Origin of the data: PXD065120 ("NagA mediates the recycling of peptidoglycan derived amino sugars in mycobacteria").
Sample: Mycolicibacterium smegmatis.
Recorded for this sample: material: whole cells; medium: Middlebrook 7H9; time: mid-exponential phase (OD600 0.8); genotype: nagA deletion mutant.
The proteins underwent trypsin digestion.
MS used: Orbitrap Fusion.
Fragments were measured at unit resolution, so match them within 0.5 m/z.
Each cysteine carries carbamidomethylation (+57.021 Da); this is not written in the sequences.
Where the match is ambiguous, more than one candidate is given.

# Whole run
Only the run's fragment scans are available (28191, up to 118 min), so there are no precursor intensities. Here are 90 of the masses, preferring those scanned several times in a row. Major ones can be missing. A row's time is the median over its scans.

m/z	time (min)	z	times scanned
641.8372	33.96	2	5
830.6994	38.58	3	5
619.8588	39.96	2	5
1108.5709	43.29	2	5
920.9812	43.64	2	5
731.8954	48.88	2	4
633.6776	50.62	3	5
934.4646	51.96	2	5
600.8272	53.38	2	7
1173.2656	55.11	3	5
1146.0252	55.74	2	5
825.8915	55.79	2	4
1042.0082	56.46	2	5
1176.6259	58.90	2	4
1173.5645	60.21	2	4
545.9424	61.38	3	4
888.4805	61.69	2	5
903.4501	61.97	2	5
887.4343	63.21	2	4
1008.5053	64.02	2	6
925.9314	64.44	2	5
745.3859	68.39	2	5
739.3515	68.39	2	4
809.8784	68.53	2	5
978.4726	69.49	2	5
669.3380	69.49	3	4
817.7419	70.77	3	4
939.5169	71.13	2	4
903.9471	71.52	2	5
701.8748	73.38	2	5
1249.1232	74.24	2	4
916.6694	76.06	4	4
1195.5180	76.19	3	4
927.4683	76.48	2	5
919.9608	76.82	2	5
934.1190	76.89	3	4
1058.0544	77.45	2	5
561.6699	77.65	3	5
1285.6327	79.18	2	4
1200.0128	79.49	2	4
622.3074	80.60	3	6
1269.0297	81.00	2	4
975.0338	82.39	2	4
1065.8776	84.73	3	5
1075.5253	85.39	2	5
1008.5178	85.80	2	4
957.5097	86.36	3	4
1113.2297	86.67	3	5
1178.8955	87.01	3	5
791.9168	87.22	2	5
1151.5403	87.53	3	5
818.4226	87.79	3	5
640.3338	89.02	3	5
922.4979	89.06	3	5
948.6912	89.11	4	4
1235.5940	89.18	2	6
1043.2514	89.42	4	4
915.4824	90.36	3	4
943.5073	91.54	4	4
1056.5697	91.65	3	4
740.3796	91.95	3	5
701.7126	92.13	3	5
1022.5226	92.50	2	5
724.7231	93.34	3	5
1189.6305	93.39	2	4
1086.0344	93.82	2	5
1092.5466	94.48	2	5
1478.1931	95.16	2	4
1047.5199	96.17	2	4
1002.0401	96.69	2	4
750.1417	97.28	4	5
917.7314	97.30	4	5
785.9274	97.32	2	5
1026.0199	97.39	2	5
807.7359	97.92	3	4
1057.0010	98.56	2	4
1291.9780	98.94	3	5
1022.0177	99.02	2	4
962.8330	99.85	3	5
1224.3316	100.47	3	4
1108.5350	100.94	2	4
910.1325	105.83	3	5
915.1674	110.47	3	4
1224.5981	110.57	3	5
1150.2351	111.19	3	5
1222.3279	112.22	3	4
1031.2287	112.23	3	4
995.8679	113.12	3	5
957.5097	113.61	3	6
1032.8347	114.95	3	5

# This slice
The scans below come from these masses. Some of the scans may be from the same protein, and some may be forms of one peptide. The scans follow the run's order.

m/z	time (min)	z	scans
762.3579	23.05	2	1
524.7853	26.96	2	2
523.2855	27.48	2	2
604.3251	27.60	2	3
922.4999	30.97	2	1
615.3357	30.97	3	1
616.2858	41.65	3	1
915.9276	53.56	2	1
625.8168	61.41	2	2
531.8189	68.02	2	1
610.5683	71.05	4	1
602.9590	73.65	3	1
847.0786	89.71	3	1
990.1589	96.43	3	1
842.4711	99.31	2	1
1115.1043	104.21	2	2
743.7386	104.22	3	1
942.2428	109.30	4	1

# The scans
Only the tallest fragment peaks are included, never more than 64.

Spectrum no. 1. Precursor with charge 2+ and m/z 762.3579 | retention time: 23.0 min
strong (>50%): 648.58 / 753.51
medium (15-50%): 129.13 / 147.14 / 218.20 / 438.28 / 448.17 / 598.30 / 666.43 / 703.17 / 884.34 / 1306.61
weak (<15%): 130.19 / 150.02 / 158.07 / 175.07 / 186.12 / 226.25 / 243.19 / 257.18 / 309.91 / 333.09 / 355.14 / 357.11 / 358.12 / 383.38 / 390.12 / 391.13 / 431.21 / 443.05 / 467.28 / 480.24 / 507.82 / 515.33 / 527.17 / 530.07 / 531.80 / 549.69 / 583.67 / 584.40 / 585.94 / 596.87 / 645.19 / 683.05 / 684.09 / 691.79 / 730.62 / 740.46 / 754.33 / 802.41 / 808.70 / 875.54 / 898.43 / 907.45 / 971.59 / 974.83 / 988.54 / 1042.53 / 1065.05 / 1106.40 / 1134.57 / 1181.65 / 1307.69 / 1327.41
Putative peptide: NAANRVEESYGDAK 0.99
Protein: Restriction endonuclease (MSMEG_3214, A0QX90)
Marked peaks:
- y1 +K, 147.14
- y2 +A, 218.20
- y3 +D, 333.09
- y4 +G, 390.12
- y8, 898.43
- b2 +NA, 186.12
- b3 +A, 257.18
- b5 +NR, 527.17
- b8 +VEE, 884.34
- b9 +S, 971.59
- b10 +Y, 1134.57
- b12 +GD, 1306.61
- y1-H2O, 129.13
- a2, 158.07
- a6, 598.30
- parent-H2O++, 753.51
- b12 isotope, 1307.69

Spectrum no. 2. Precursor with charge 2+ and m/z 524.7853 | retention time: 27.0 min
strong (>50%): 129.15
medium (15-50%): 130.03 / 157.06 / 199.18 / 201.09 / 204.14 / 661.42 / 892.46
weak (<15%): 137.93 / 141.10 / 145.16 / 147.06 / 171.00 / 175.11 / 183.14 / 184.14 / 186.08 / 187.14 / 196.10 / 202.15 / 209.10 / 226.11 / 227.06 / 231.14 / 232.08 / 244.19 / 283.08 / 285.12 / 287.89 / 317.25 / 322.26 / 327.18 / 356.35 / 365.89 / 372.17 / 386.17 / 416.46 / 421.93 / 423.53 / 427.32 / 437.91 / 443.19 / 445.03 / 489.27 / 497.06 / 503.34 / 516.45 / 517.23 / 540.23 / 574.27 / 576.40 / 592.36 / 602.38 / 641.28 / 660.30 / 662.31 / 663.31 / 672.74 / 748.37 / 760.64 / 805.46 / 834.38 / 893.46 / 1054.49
Putative peptide: GVSGSSASVLGK 0.99
Protein: Restriction endonuclease (MSMEG_3214, A0QX90)
Marked peaks:
- y1 +K, 147.06
- y2 +G, 204.14
- y3 +L, 317.25
- y5 +SV, 503.34
- y6 +A, 574.27
- y6++, 287.89
- y7 +S, 661.42
- y8 +S, 748.37
- y9 +G, 805.46
- y10 +S, 892.46
- b2 +GV, 157.06
- b3 +S, 244.19
- y2-H2O, 186.08
- b3-H2O, 226.11
- b3-NH3, 227.06
- b4-H2O, 283.08
- a2, 129.15
- y7 isotope, 662.31
- y10 isotope, 893.46

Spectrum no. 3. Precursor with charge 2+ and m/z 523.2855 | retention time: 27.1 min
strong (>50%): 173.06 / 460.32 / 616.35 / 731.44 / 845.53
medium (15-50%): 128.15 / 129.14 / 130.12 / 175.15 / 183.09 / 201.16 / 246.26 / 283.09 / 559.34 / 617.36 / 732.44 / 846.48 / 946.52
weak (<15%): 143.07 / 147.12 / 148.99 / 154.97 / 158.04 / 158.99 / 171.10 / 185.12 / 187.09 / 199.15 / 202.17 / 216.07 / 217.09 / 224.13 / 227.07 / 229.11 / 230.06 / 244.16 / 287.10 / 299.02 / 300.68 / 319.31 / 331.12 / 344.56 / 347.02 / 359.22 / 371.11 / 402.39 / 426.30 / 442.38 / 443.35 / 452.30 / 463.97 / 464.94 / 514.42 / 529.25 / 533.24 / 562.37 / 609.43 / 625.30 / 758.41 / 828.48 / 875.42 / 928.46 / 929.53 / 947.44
Putative peptide: VTEVLQSNR 0.60
Protein: Virulence factor Mce family protein (MSMEI_4666, I7FIB0), if the peptide is right
Marked peaks:
- y1 +R, 175.15
- y5, 617.36
- y7 +EV, 845.53
- y8 +T, 946.52
- b2 +VT, 201.16
- y1-NH3, 158.04
- y7-NH3, 828.48
- b2-H2O, 183.09
- a2, 173.06
- y7 isotope, 846.48
- y8 isotope, 947.44

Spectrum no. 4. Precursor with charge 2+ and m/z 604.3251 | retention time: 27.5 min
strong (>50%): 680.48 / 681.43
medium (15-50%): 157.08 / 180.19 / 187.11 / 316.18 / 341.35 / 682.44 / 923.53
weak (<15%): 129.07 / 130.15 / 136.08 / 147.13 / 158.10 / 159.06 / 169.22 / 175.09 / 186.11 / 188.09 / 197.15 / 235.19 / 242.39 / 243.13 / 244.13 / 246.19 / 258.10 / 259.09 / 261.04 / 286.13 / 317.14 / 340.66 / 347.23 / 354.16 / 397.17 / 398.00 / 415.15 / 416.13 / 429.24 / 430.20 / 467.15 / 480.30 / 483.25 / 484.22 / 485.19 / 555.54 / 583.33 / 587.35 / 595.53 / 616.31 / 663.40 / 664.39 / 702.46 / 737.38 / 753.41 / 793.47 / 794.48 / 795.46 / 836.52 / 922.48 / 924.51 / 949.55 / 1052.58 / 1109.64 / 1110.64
Putative peptide: VGEELPVHTAR 0.99
Protein: MaoC-like dehydratase (MSMEI_6572, I7FVN2)
Marked peaks:
- y1 +R, 175.09
- y2 +A, 246.19
- y3 +T, 347.23
- y4 +H, 484.22
- y5 +V, 583.33
- y6 +P, 680.48
- y6++, 340.66
- y7 +L, 793.47
- y8 +E, 922.48
- b2 +VG, 157.08
- b3 +E, 286.13
- b4 +E, 415.15
- y4-NH3, 467.15
- y6-NH3, 663.40
- b4-H2O, 397.17
- a2, 129.07
- a3, 258.10

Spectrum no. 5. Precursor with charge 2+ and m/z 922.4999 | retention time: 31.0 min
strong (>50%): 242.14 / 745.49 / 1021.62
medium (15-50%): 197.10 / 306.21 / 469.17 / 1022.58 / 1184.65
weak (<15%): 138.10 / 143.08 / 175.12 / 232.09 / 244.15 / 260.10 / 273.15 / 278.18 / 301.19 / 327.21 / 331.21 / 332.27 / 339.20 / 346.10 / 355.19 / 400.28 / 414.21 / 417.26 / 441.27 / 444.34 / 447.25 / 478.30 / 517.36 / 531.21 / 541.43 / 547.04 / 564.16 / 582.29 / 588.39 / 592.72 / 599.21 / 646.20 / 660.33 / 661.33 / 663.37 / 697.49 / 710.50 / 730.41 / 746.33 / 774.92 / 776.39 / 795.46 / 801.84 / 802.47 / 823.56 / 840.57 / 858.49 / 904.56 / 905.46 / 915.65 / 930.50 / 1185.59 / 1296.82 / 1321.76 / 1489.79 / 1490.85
Putative peptide: AAVIPAHYPGHGGATVVAR 0.99
Protein: Beta-lactamase-like protein (MSMEI_3296, I7GB43)
Marked peaks:
- y1 +R, 175.12
- y4 +VVA, 444.34
- y8, 730.41
- y11 +PGH, 1021.62
- y12 +Y, 1184.65
- y12++, 592.72
- y13 +H, 1321.76
- y15 +PA, 1489.79
- y15++, 745.49
- y16++ +I, 801.84
- b2 +AA, 143.08
- b3 +V, 242.14
- b4 +I, 355.19
- b7 +PAH, 660.33
- b8 +Y, 823.56
- a8, 795.46
- a4 or y3-H2O, 327.21
- y11 isotope, 1022.58
- y12 isotope, 1185.59
- y15 isotope, 1490.85

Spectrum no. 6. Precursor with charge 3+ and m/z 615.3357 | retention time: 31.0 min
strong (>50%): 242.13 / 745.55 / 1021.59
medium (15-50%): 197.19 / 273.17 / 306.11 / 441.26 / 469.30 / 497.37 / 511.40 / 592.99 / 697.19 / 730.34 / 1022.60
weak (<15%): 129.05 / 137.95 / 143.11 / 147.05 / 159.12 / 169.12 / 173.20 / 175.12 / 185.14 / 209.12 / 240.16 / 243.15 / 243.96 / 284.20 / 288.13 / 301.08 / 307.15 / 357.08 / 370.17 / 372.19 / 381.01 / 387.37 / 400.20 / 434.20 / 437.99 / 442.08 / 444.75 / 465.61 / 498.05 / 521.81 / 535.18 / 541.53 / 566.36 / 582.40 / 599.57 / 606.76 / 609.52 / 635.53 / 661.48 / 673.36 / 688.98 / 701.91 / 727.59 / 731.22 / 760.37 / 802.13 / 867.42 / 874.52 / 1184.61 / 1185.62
The same neutral mass as scan 5, at another charge and at about the same time. Recurring here: scan 5's b3, y1, y8, y11, y12, y12++, y15++ and y16++.
Putative peptide: AAVIPAHYPGHGGATVVAR 0.99
Protein: Beta-lactamase-like protein (MSMEI_3296, I7GB43)
Marked peaks:
- y1 +R, 175.12
- y3++ +VA, 173.20
- y5++ +TV, 273.17
- y7 +GA, 673.36
- y8 +G, 730.34
- y9 +H, 867.42
- y11 +PG, 1021.59
- y11++, 511.40
- y12 +Y, 1184.61
- y12++, 592.99
- y13++ +H, 661.48
- y13+++, 441.26
- y14++ +A, 697.19
- y15++ +P, 745.55
- y15+++, 497.37
- y16++ +I, 802.13
- b2 +AA, 143.11
- b3 +V, 242.13
- y8 isotope, 731.22
- y11 isotope, 1022.60
- y12 isotope, 1185.62

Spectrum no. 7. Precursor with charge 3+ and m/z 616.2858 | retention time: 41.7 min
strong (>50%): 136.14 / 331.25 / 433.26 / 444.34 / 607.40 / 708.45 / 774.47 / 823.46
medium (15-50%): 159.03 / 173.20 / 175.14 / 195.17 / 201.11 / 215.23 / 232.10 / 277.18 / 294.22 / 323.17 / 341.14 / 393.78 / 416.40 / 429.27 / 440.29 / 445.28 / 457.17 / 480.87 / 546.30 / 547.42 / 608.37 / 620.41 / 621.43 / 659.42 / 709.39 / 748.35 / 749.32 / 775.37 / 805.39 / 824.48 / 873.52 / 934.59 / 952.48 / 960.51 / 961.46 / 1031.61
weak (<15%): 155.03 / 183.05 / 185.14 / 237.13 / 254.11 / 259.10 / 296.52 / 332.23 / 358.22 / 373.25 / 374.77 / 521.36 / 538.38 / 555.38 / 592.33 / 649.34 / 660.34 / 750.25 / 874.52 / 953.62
Putative peptide: VGHYYQM(ox)EDTYLVGR 0.99
Protein: MaoC-like dehydratase (MSMEI_6572, I7FVN2)
Marked peaks:
- y1 +R, 175.14
- y2 +G, 232.10
- y3 +V, 331.25
- y4 +L, 444.34
- y5 +Y, 607.40
- y6 +T, 708.45
- y7 +D, 823.46
- y8 +E, 952.48
- b3 +VGH, 294.22
- b4 +Y, 457.17
- b5 +Y, 620.41
- b6 +Q, 748.35
- b6++, 374.77
- a4, 429.27
- a5, 592.33
- immonium Y, 136.14
- y4 isotope, 445.28
- y5 isotope, 608.37
- y6 isotope, 709.39
- y7 isotope, 824.48
- y8 isotope, 953.62

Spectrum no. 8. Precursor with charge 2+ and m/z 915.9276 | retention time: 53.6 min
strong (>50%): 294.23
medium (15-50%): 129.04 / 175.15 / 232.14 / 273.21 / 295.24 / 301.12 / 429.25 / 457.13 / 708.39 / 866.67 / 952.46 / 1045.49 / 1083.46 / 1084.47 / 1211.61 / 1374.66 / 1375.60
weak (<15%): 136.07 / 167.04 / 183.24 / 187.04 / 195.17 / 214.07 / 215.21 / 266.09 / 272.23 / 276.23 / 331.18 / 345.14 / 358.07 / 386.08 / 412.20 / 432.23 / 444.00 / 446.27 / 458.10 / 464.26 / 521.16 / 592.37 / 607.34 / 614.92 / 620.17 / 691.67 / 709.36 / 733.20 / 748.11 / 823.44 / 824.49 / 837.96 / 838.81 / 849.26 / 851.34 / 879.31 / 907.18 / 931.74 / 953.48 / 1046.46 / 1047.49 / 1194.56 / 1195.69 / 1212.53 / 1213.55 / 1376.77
Relative to scan 7, this peptide measures about 15.99 Da lighter. Shared peaks include scan 7's b5, y1, y2, y3, y5, y6, y7 and y8.
Putative peptide: VGHYYQMEDTYLVGR 0.99
Protein: MaoC-like dehydratase (MSMEI_6572, I7FVN2)
Marked peaks:
- y1 +R, 175.15
- y2 +G, 232.14
- y3 +V, 331.18
- y5 +YL, 607.34
- y6 +T, 708.39
- y7 +D, 823.44
- y7++, 412.20
- y8 +E, 952.46
- y9 +M, 1083.46
- y10 +Q, 1211.61
- y11 +Y, 1374.66
- y13++ +HY, 837.96
- y14++ +G, 866.67
- b3 +VGH, 294.23
- b4 +Y, 457.13
- b5 +Y, 620.17
- b7 +QM, 879.31
- y2-H2O, 214.07
- y10-NH3, 1194.56
- b3-H2O, 276.23
- a2, 129.04
- a3, 266.09
- a4, 429.25
- a5, 592.37
- a7, 851.34
- immonium Y, 136.07
- b4 isotope, 458.10
- y6 isotope, 709.36
- y7 isotope, 824.49
- y8 isotope, 953.48
- y9 isotope, 1084.47
- y10-NH3 isotope, 1195.69
- y10 isotope, 1212.53

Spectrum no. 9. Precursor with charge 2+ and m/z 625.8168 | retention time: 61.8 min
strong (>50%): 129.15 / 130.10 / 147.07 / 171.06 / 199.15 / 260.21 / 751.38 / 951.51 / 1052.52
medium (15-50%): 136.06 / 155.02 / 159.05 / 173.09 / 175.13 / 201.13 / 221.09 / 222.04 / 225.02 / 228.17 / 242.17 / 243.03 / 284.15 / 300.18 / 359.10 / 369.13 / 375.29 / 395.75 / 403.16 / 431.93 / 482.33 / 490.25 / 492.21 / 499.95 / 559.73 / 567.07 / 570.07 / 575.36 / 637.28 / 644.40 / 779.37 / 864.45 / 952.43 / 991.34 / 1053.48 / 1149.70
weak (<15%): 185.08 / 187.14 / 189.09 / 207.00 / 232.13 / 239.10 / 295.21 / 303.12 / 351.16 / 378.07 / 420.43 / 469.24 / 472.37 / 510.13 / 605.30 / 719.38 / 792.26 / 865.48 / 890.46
Putative peptide: TPTSLNFDDLK 0.99
Protein: MaoC-like dehydratase (MSMEI_6572, I7FVN2)
Marked peaks:
- y1 +K, 147.07
- y2 +L, 260.21
- y3 +D, 375.29
- y4 +D, 490.25
- y5 +F, 637.28
- y6 +N, 751.38
- y7 +L, 864.45
- y8 +S, 951.51
- y9 +T, 1052.52
- y10 +P, 1149.70
- y10++, 575.36
- b2 +TP, 199.15
- b3 +T, 300.18
- b9, 991.34
- y1-H2O, 129.15
- y2-H2O, 242.17
- b4-H2O, 369.13
- b5-H2O, 482.33
- a2, 171.06
- y7 isotope, 865.48
- y8 isotope, 952.43
- y9 isotope, 1053.48

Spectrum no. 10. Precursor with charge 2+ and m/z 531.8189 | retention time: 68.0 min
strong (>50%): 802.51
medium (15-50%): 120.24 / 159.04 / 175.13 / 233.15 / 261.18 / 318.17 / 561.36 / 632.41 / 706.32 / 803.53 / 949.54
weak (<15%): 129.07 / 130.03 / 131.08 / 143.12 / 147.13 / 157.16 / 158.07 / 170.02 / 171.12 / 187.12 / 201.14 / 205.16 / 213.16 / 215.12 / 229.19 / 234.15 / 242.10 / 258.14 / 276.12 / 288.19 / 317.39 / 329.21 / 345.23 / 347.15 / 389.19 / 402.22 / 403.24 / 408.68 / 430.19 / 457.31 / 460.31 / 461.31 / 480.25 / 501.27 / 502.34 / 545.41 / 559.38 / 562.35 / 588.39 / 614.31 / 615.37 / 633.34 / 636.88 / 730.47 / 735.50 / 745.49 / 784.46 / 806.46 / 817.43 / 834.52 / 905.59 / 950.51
Putative peptide: IFGLATATIR 0.99
Protein: MaoC-like dehydratase (MSMEI_6572, I7FVN2)
Marked peaks:
- y1 +R, 175.13
- y2 +I, 288.19
- y3 +T, 389.19
- y4 +A, 460.31
- y5 +T, 561.36
- y6 +A, 632.41
- y7 +L, 745.49
- y8 +G, 802.51
- y9 +F, 949.54
- b2 +IF, 261.18
- b3 +G, 318.17
- b5 +LA, 502.34
- y1-H2O, 157.16
- y6-H2O, 614.31
- y8-H2O, 784.46
- a2, 233.15
- a4, 403.24
- immonium F, 120.24
- y4 isotope, 461.31
- y5 isotope, 562.35
- y6 isotope, 633.34
- y8 isotope, 803.53
- y9 isotope, 950.51

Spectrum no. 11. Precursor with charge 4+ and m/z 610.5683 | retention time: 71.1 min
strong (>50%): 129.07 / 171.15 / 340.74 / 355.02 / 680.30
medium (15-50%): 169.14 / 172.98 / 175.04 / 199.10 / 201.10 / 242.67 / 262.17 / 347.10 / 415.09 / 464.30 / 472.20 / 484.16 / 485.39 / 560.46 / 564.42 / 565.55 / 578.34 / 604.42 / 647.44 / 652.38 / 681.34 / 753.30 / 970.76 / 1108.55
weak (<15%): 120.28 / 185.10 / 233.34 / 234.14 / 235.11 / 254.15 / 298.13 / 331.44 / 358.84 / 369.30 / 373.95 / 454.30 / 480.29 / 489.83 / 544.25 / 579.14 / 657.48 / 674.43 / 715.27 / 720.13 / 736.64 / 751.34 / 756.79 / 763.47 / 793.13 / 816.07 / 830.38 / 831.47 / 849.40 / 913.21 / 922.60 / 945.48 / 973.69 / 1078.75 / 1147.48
Against scan 4, this peptide measures about 1231.61 Da heavier. The peaks in common include scan 4's y1, y3, y4, y6 and y6++.
Putative peptide: TPTSLNFDDLKVGEELPVHTAR 0.99
Protein: MaoC-like dehydratase (MSMEI_6572, I7FVN2)
Marked peaks:
- y1 +R, 175.04
- y3 +TA, 347.10
- y4 +H, 484.16
- y4++, 242.67
- y6 +PV, 680.30
- y6++, 340.74
- y10, 1108.55
- y11++ +V, 604.42
- y17++, 970.76
- b2 +TP, 199.10
- b12-H2O++, 657.48
- a2, 171.15
- a5, 472.20
- y6 isotope, 681.34

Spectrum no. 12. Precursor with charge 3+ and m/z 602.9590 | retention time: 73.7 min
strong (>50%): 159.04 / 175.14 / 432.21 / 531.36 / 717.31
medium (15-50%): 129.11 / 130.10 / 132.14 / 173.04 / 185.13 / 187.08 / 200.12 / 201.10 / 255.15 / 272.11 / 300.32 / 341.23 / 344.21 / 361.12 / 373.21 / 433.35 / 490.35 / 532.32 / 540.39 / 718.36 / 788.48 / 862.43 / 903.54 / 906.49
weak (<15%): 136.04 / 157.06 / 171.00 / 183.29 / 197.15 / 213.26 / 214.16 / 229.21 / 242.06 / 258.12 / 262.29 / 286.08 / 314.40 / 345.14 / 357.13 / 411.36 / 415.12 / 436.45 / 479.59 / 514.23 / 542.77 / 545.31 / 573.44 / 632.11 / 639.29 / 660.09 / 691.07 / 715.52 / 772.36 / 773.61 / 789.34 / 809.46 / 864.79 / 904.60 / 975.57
Putative peptide: no reliable match

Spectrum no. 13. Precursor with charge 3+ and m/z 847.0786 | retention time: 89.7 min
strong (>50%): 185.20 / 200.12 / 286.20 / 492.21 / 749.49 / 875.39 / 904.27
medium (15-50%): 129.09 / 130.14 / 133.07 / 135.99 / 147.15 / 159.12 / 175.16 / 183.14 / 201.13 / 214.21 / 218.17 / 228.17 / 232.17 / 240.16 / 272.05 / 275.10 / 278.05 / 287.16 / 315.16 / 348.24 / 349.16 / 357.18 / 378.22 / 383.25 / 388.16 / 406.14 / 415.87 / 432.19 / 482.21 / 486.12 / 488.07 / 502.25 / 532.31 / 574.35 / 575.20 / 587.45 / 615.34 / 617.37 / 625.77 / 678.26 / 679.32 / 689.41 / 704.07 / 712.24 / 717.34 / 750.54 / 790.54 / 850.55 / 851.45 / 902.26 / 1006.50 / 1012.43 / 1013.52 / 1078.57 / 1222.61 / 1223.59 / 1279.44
Putative peptide: GDLVNYAGVAGDANPLHWDENIAK 0.90
Protein: MaoC-like dehydratase (MSMEI_6572, I7FVN2)
Marked peaks:
- y1 +K, 147.15
- y2 +A, 218.17
- y5 +ENI, 574.35
- y6 +D, 689.41
- y8 +HW, 1012.43
- y10 +PL, 1222.61
- y14++, 790.54
- y17++ +GVA, 904.27
- b3 +GDL, 286.20
- y1-H2O, 129.09
- y2-H2O, 200.12
- b5-NH3, 482.21
- y7 or y16++, 875.39
- immonium Y, 135.99
- immonium W, 159.12
- y8 isotope, 1013.52

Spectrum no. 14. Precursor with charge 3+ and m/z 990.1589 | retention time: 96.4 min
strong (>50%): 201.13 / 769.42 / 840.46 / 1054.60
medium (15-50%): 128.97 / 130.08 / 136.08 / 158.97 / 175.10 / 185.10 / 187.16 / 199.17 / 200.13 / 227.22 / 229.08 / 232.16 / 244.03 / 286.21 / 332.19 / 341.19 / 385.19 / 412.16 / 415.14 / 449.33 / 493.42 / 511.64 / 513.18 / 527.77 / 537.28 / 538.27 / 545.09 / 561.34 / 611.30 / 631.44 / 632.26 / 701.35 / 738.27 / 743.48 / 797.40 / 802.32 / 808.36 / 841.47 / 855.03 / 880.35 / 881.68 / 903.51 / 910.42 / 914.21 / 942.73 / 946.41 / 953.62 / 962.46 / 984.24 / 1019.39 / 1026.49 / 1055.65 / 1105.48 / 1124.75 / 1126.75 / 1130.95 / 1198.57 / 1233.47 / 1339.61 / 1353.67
Putative peptide: VGLDGGPYALAAGPDGAM(ox)WVTLAHSGEIAR 0.90
Protein: Virginiamycin B lyase (vgb, A0R1Y1)
Marked peaks:
- y1 +R, 175.10
- y6, 632.26
- y7 +H, 769.42
- y8 +A, 840.46
- y9 +L, 953.62
- y10 +T, 1054.60
- y10++, 527.77
- y12 +WV, 1339.61
- y15++ +GAM(ox), 808.36
- y17++ +PD, 914.21
- y18++ +G, 942.73
- y22++, 1105.48
- b4, 385.19
- y3-H2O, 341.19
- parent-H2O+++, 984.24
- immonium Y, 136.08
- immonium W, 158.97
- y8 isotope, 841.47
- y10 isotope, 1055.65

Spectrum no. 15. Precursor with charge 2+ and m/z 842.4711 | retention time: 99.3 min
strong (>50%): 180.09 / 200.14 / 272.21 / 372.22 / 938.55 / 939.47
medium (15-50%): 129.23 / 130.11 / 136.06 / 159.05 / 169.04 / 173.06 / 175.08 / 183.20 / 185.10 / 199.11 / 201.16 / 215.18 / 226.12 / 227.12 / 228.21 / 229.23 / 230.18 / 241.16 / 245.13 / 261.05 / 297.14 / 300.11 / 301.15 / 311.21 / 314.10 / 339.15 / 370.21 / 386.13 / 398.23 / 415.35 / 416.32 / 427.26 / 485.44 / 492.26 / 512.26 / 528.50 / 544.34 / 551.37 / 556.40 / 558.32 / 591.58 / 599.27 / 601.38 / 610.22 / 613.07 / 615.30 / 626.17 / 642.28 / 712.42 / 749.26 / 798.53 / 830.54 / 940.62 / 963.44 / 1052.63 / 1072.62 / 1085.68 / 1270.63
Putative peptide: IM(ox)PGAISSLLEALPQK 0.90
Protein: Restriction endonuclease (MSMEG_3214, A0QX90)
Marked peaks:
- y3 +PQK, 372.22
- y4 +L, 485.44
- y5 +A, 556.40
- y7 +LE, 798.53
- y10 +SSL, 1085.68
- y14++, 712.42
- b2 +IM(ox), 261.05
- b4 +PG, 415.35
- b6 +AI, 599.27

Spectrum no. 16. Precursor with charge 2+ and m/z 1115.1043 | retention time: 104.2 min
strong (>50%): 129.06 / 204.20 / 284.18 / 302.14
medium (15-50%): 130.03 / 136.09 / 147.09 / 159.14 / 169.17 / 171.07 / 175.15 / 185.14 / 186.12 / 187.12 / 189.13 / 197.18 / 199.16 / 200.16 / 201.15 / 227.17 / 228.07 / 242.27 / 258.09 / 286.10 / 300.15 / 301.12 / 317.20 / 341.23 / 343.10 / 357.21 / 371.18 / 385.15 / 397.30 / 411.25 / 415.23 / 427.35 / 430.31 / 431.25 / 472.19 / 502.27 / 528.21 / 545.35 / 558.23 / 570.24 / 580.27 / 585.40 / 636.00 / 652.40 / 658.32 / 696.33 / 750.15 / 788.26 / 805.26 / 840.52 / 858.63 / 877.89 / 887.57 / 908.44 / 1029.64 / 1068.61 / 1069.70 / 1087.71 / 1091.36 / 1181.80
Putative peptide: STILSTEPDKAEWLIDLLGK 0.99
Protein: Restriction endonuclease (MSMEG_3214, A0QX90)
Marked peaks:
- y1 +K, 147.09
- y2 +G, 204.20
- y3 +L, 317.20
- y4 +L, 430.31
- y5 +D, 545.35
- y6 +I, 658.32
- b2 +ST, 189.13
- b3 +I, 302.14
- b4 +L, 415.23
- b5 +S, 502.27
- y1-H2O, 129.06
- y2-H2O, 186.12
- y9-H2O, 1068.61
- y9-NH3, 1069.70
- b2-H2O, 171.07
- b3-H2O, 284.18
- b4-H2O, 397.30
- b6-H2O, 585.40
- immonium W, 159.14

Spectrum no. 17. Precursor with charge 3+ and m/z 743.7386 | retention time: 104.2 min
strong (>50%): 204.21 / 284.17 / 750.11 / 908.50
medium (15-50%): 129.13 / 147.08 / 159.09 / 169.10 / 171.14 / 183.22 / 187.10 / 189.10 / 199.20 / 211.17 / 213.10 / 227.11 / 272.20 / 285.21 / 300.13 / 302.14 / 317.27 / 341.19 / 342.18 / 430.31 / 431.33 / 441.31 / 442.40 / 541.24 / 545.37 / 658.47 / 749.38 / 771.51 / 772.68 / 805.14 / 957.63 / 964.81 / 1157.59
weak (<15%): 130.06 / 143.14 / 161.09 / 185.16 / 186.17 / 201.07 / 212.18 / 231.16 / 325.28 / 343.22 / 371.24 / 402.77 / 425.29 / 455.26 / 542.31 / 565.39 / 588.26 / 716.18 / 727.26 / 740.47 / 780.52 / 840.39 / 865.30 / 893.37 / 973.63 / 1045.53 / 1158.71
The same neutral mass as scan 16, at another charge and at about the same time. Recurring here: scan 16's b2, b3, y1, y2, y3, y4, y5 and y6.
Putative peptide: STILSTEPDKAEWLIDLLGK 0.99
Protein: Restriction endonuclease (MSMEG_3214, A0QX90)
Marked peaks:
- y1 +K, 147.08
- y2 +G, 204.21
- y3 +L, 317.27
- y4 +L, 430.31
- y5 +D, 545.37
- y6 +I, 658.47
- y7 +L, 771.51
- y8 +W, 957.63
- y10 +AE, 1157.59
- y13++ +PDK, 749.38
- y17++, 964.81
- b2 +ST, 189.10
- b3 +I, 302.14
- y1-H2O, 129.13
- y2-H2O, 186.17
- y2-NH3, 187.10
- y14-H2O++, 805.14
- b2-H2O, 171.14
- b3-H2O, 284.17
- a2, 161.09
- immonium W, 159.09
- y7 isotope, 772.68
- y10 isotope, 1158.71

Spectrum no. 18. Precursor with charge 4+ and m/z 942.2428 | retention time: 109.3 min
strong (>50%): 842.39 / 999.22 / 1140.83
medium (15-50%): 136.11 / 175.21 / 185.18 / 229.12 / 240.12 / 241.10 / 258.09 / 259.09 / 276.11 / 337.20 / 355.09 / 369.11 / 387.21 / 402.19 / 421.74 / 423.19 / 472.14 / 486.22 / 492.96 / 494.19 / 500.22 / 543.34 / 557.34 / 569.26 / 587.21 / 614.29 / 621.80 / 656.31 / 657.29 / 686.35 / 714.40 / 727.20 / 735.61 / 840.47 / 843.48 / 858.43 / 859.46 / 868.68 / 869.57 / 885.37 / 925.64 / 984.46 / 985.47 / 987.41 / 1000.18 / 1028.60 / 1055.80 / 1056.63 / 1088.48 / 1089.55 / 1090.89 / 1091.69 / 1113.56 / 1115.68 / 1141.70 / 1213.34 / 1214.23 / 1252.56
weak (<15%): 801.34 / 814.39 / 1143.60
Putative peptide: no confident match

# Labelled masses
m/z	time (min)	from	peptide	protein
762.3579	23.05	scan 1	NAANRVEESYGDAK	Restriction endonuclease (A0QX90)
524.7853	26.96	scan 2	GVSGSSASVLGK	Restriction endonuclease (A0QX90)
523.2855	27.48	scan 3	VTEVLQSNR (uncertain)	Virulence factor Mce family protein (I7FIB0), if the peptide is right
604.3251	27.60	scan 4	VGEELPVHTAR	MaoC-like dehydratase (I7FVN2)
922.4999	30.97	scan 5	AAVIPAHYPGHGGATVVAR	Beta-lactamase-like protein (I7GB43)
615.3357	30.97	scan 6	AAVIPAHYPGHGGATVVAR	Beta-lactamase-like protein (I7GB43)
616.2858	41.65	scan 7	VGHYYQM(ox)EDTYLVGR	MaoC-like dehydratase (I7FVN2)
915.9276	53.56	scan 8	VGHYYQMEDTYLVGR	MaoC-like dehydratase (I7FVN2)
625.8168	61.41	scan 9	TPTSLNFDDLK	MaoC-like dehydratase (I7FVN2)
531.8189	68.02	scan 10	IFGLATATIR	MaoC-like dehydratase (I7FVN2)
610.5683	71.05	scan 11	TPTSLNFDDLKVGEELPVHTAR	MaoC-like dehydratase (I7FVN2)
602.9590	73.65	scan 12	unassigned	-
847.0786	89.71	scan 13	GDLVNYAGVAGDANPLHWDENIAK	MaoC-like dehydratase (I7FVN2)
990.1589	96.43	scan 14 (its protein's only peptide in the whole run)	VGLDGGPYALAAGPDGAM(ox)WVTLAHSGEIAR	vgb (rests on one peptide)
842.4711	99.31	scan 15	IM(ox)PGAISSLLEALPQK	Restriction endonuclease (A0QX90)
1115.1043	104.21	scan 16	STILSTEPDKAEWLIDLLGK	Restriction endonuclease (A0QX90)
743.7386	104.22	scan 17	STILSTEPDKAEWLIDLLGK	Restriction endonuclease (A0QX90)
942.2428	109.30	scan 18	unassigned	-

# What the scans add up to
- Scans 1, 2, 15, 16 and 17: 4 peptides of Restriction endonuclease (MSMEG_3214, A0QX90). These scans cover residues 98-113, 128-139, 172-185 and 204-223 of its 330 residues.
- Scans 4, 7, 8, 9, 10, 11 and 13: 6 peptides of MaoC-like dehydratase (MSMEI_6572, I7FVN2). These scans cover residues 14-28, 202-223, 227-250 and 331-340 of its 342 residues.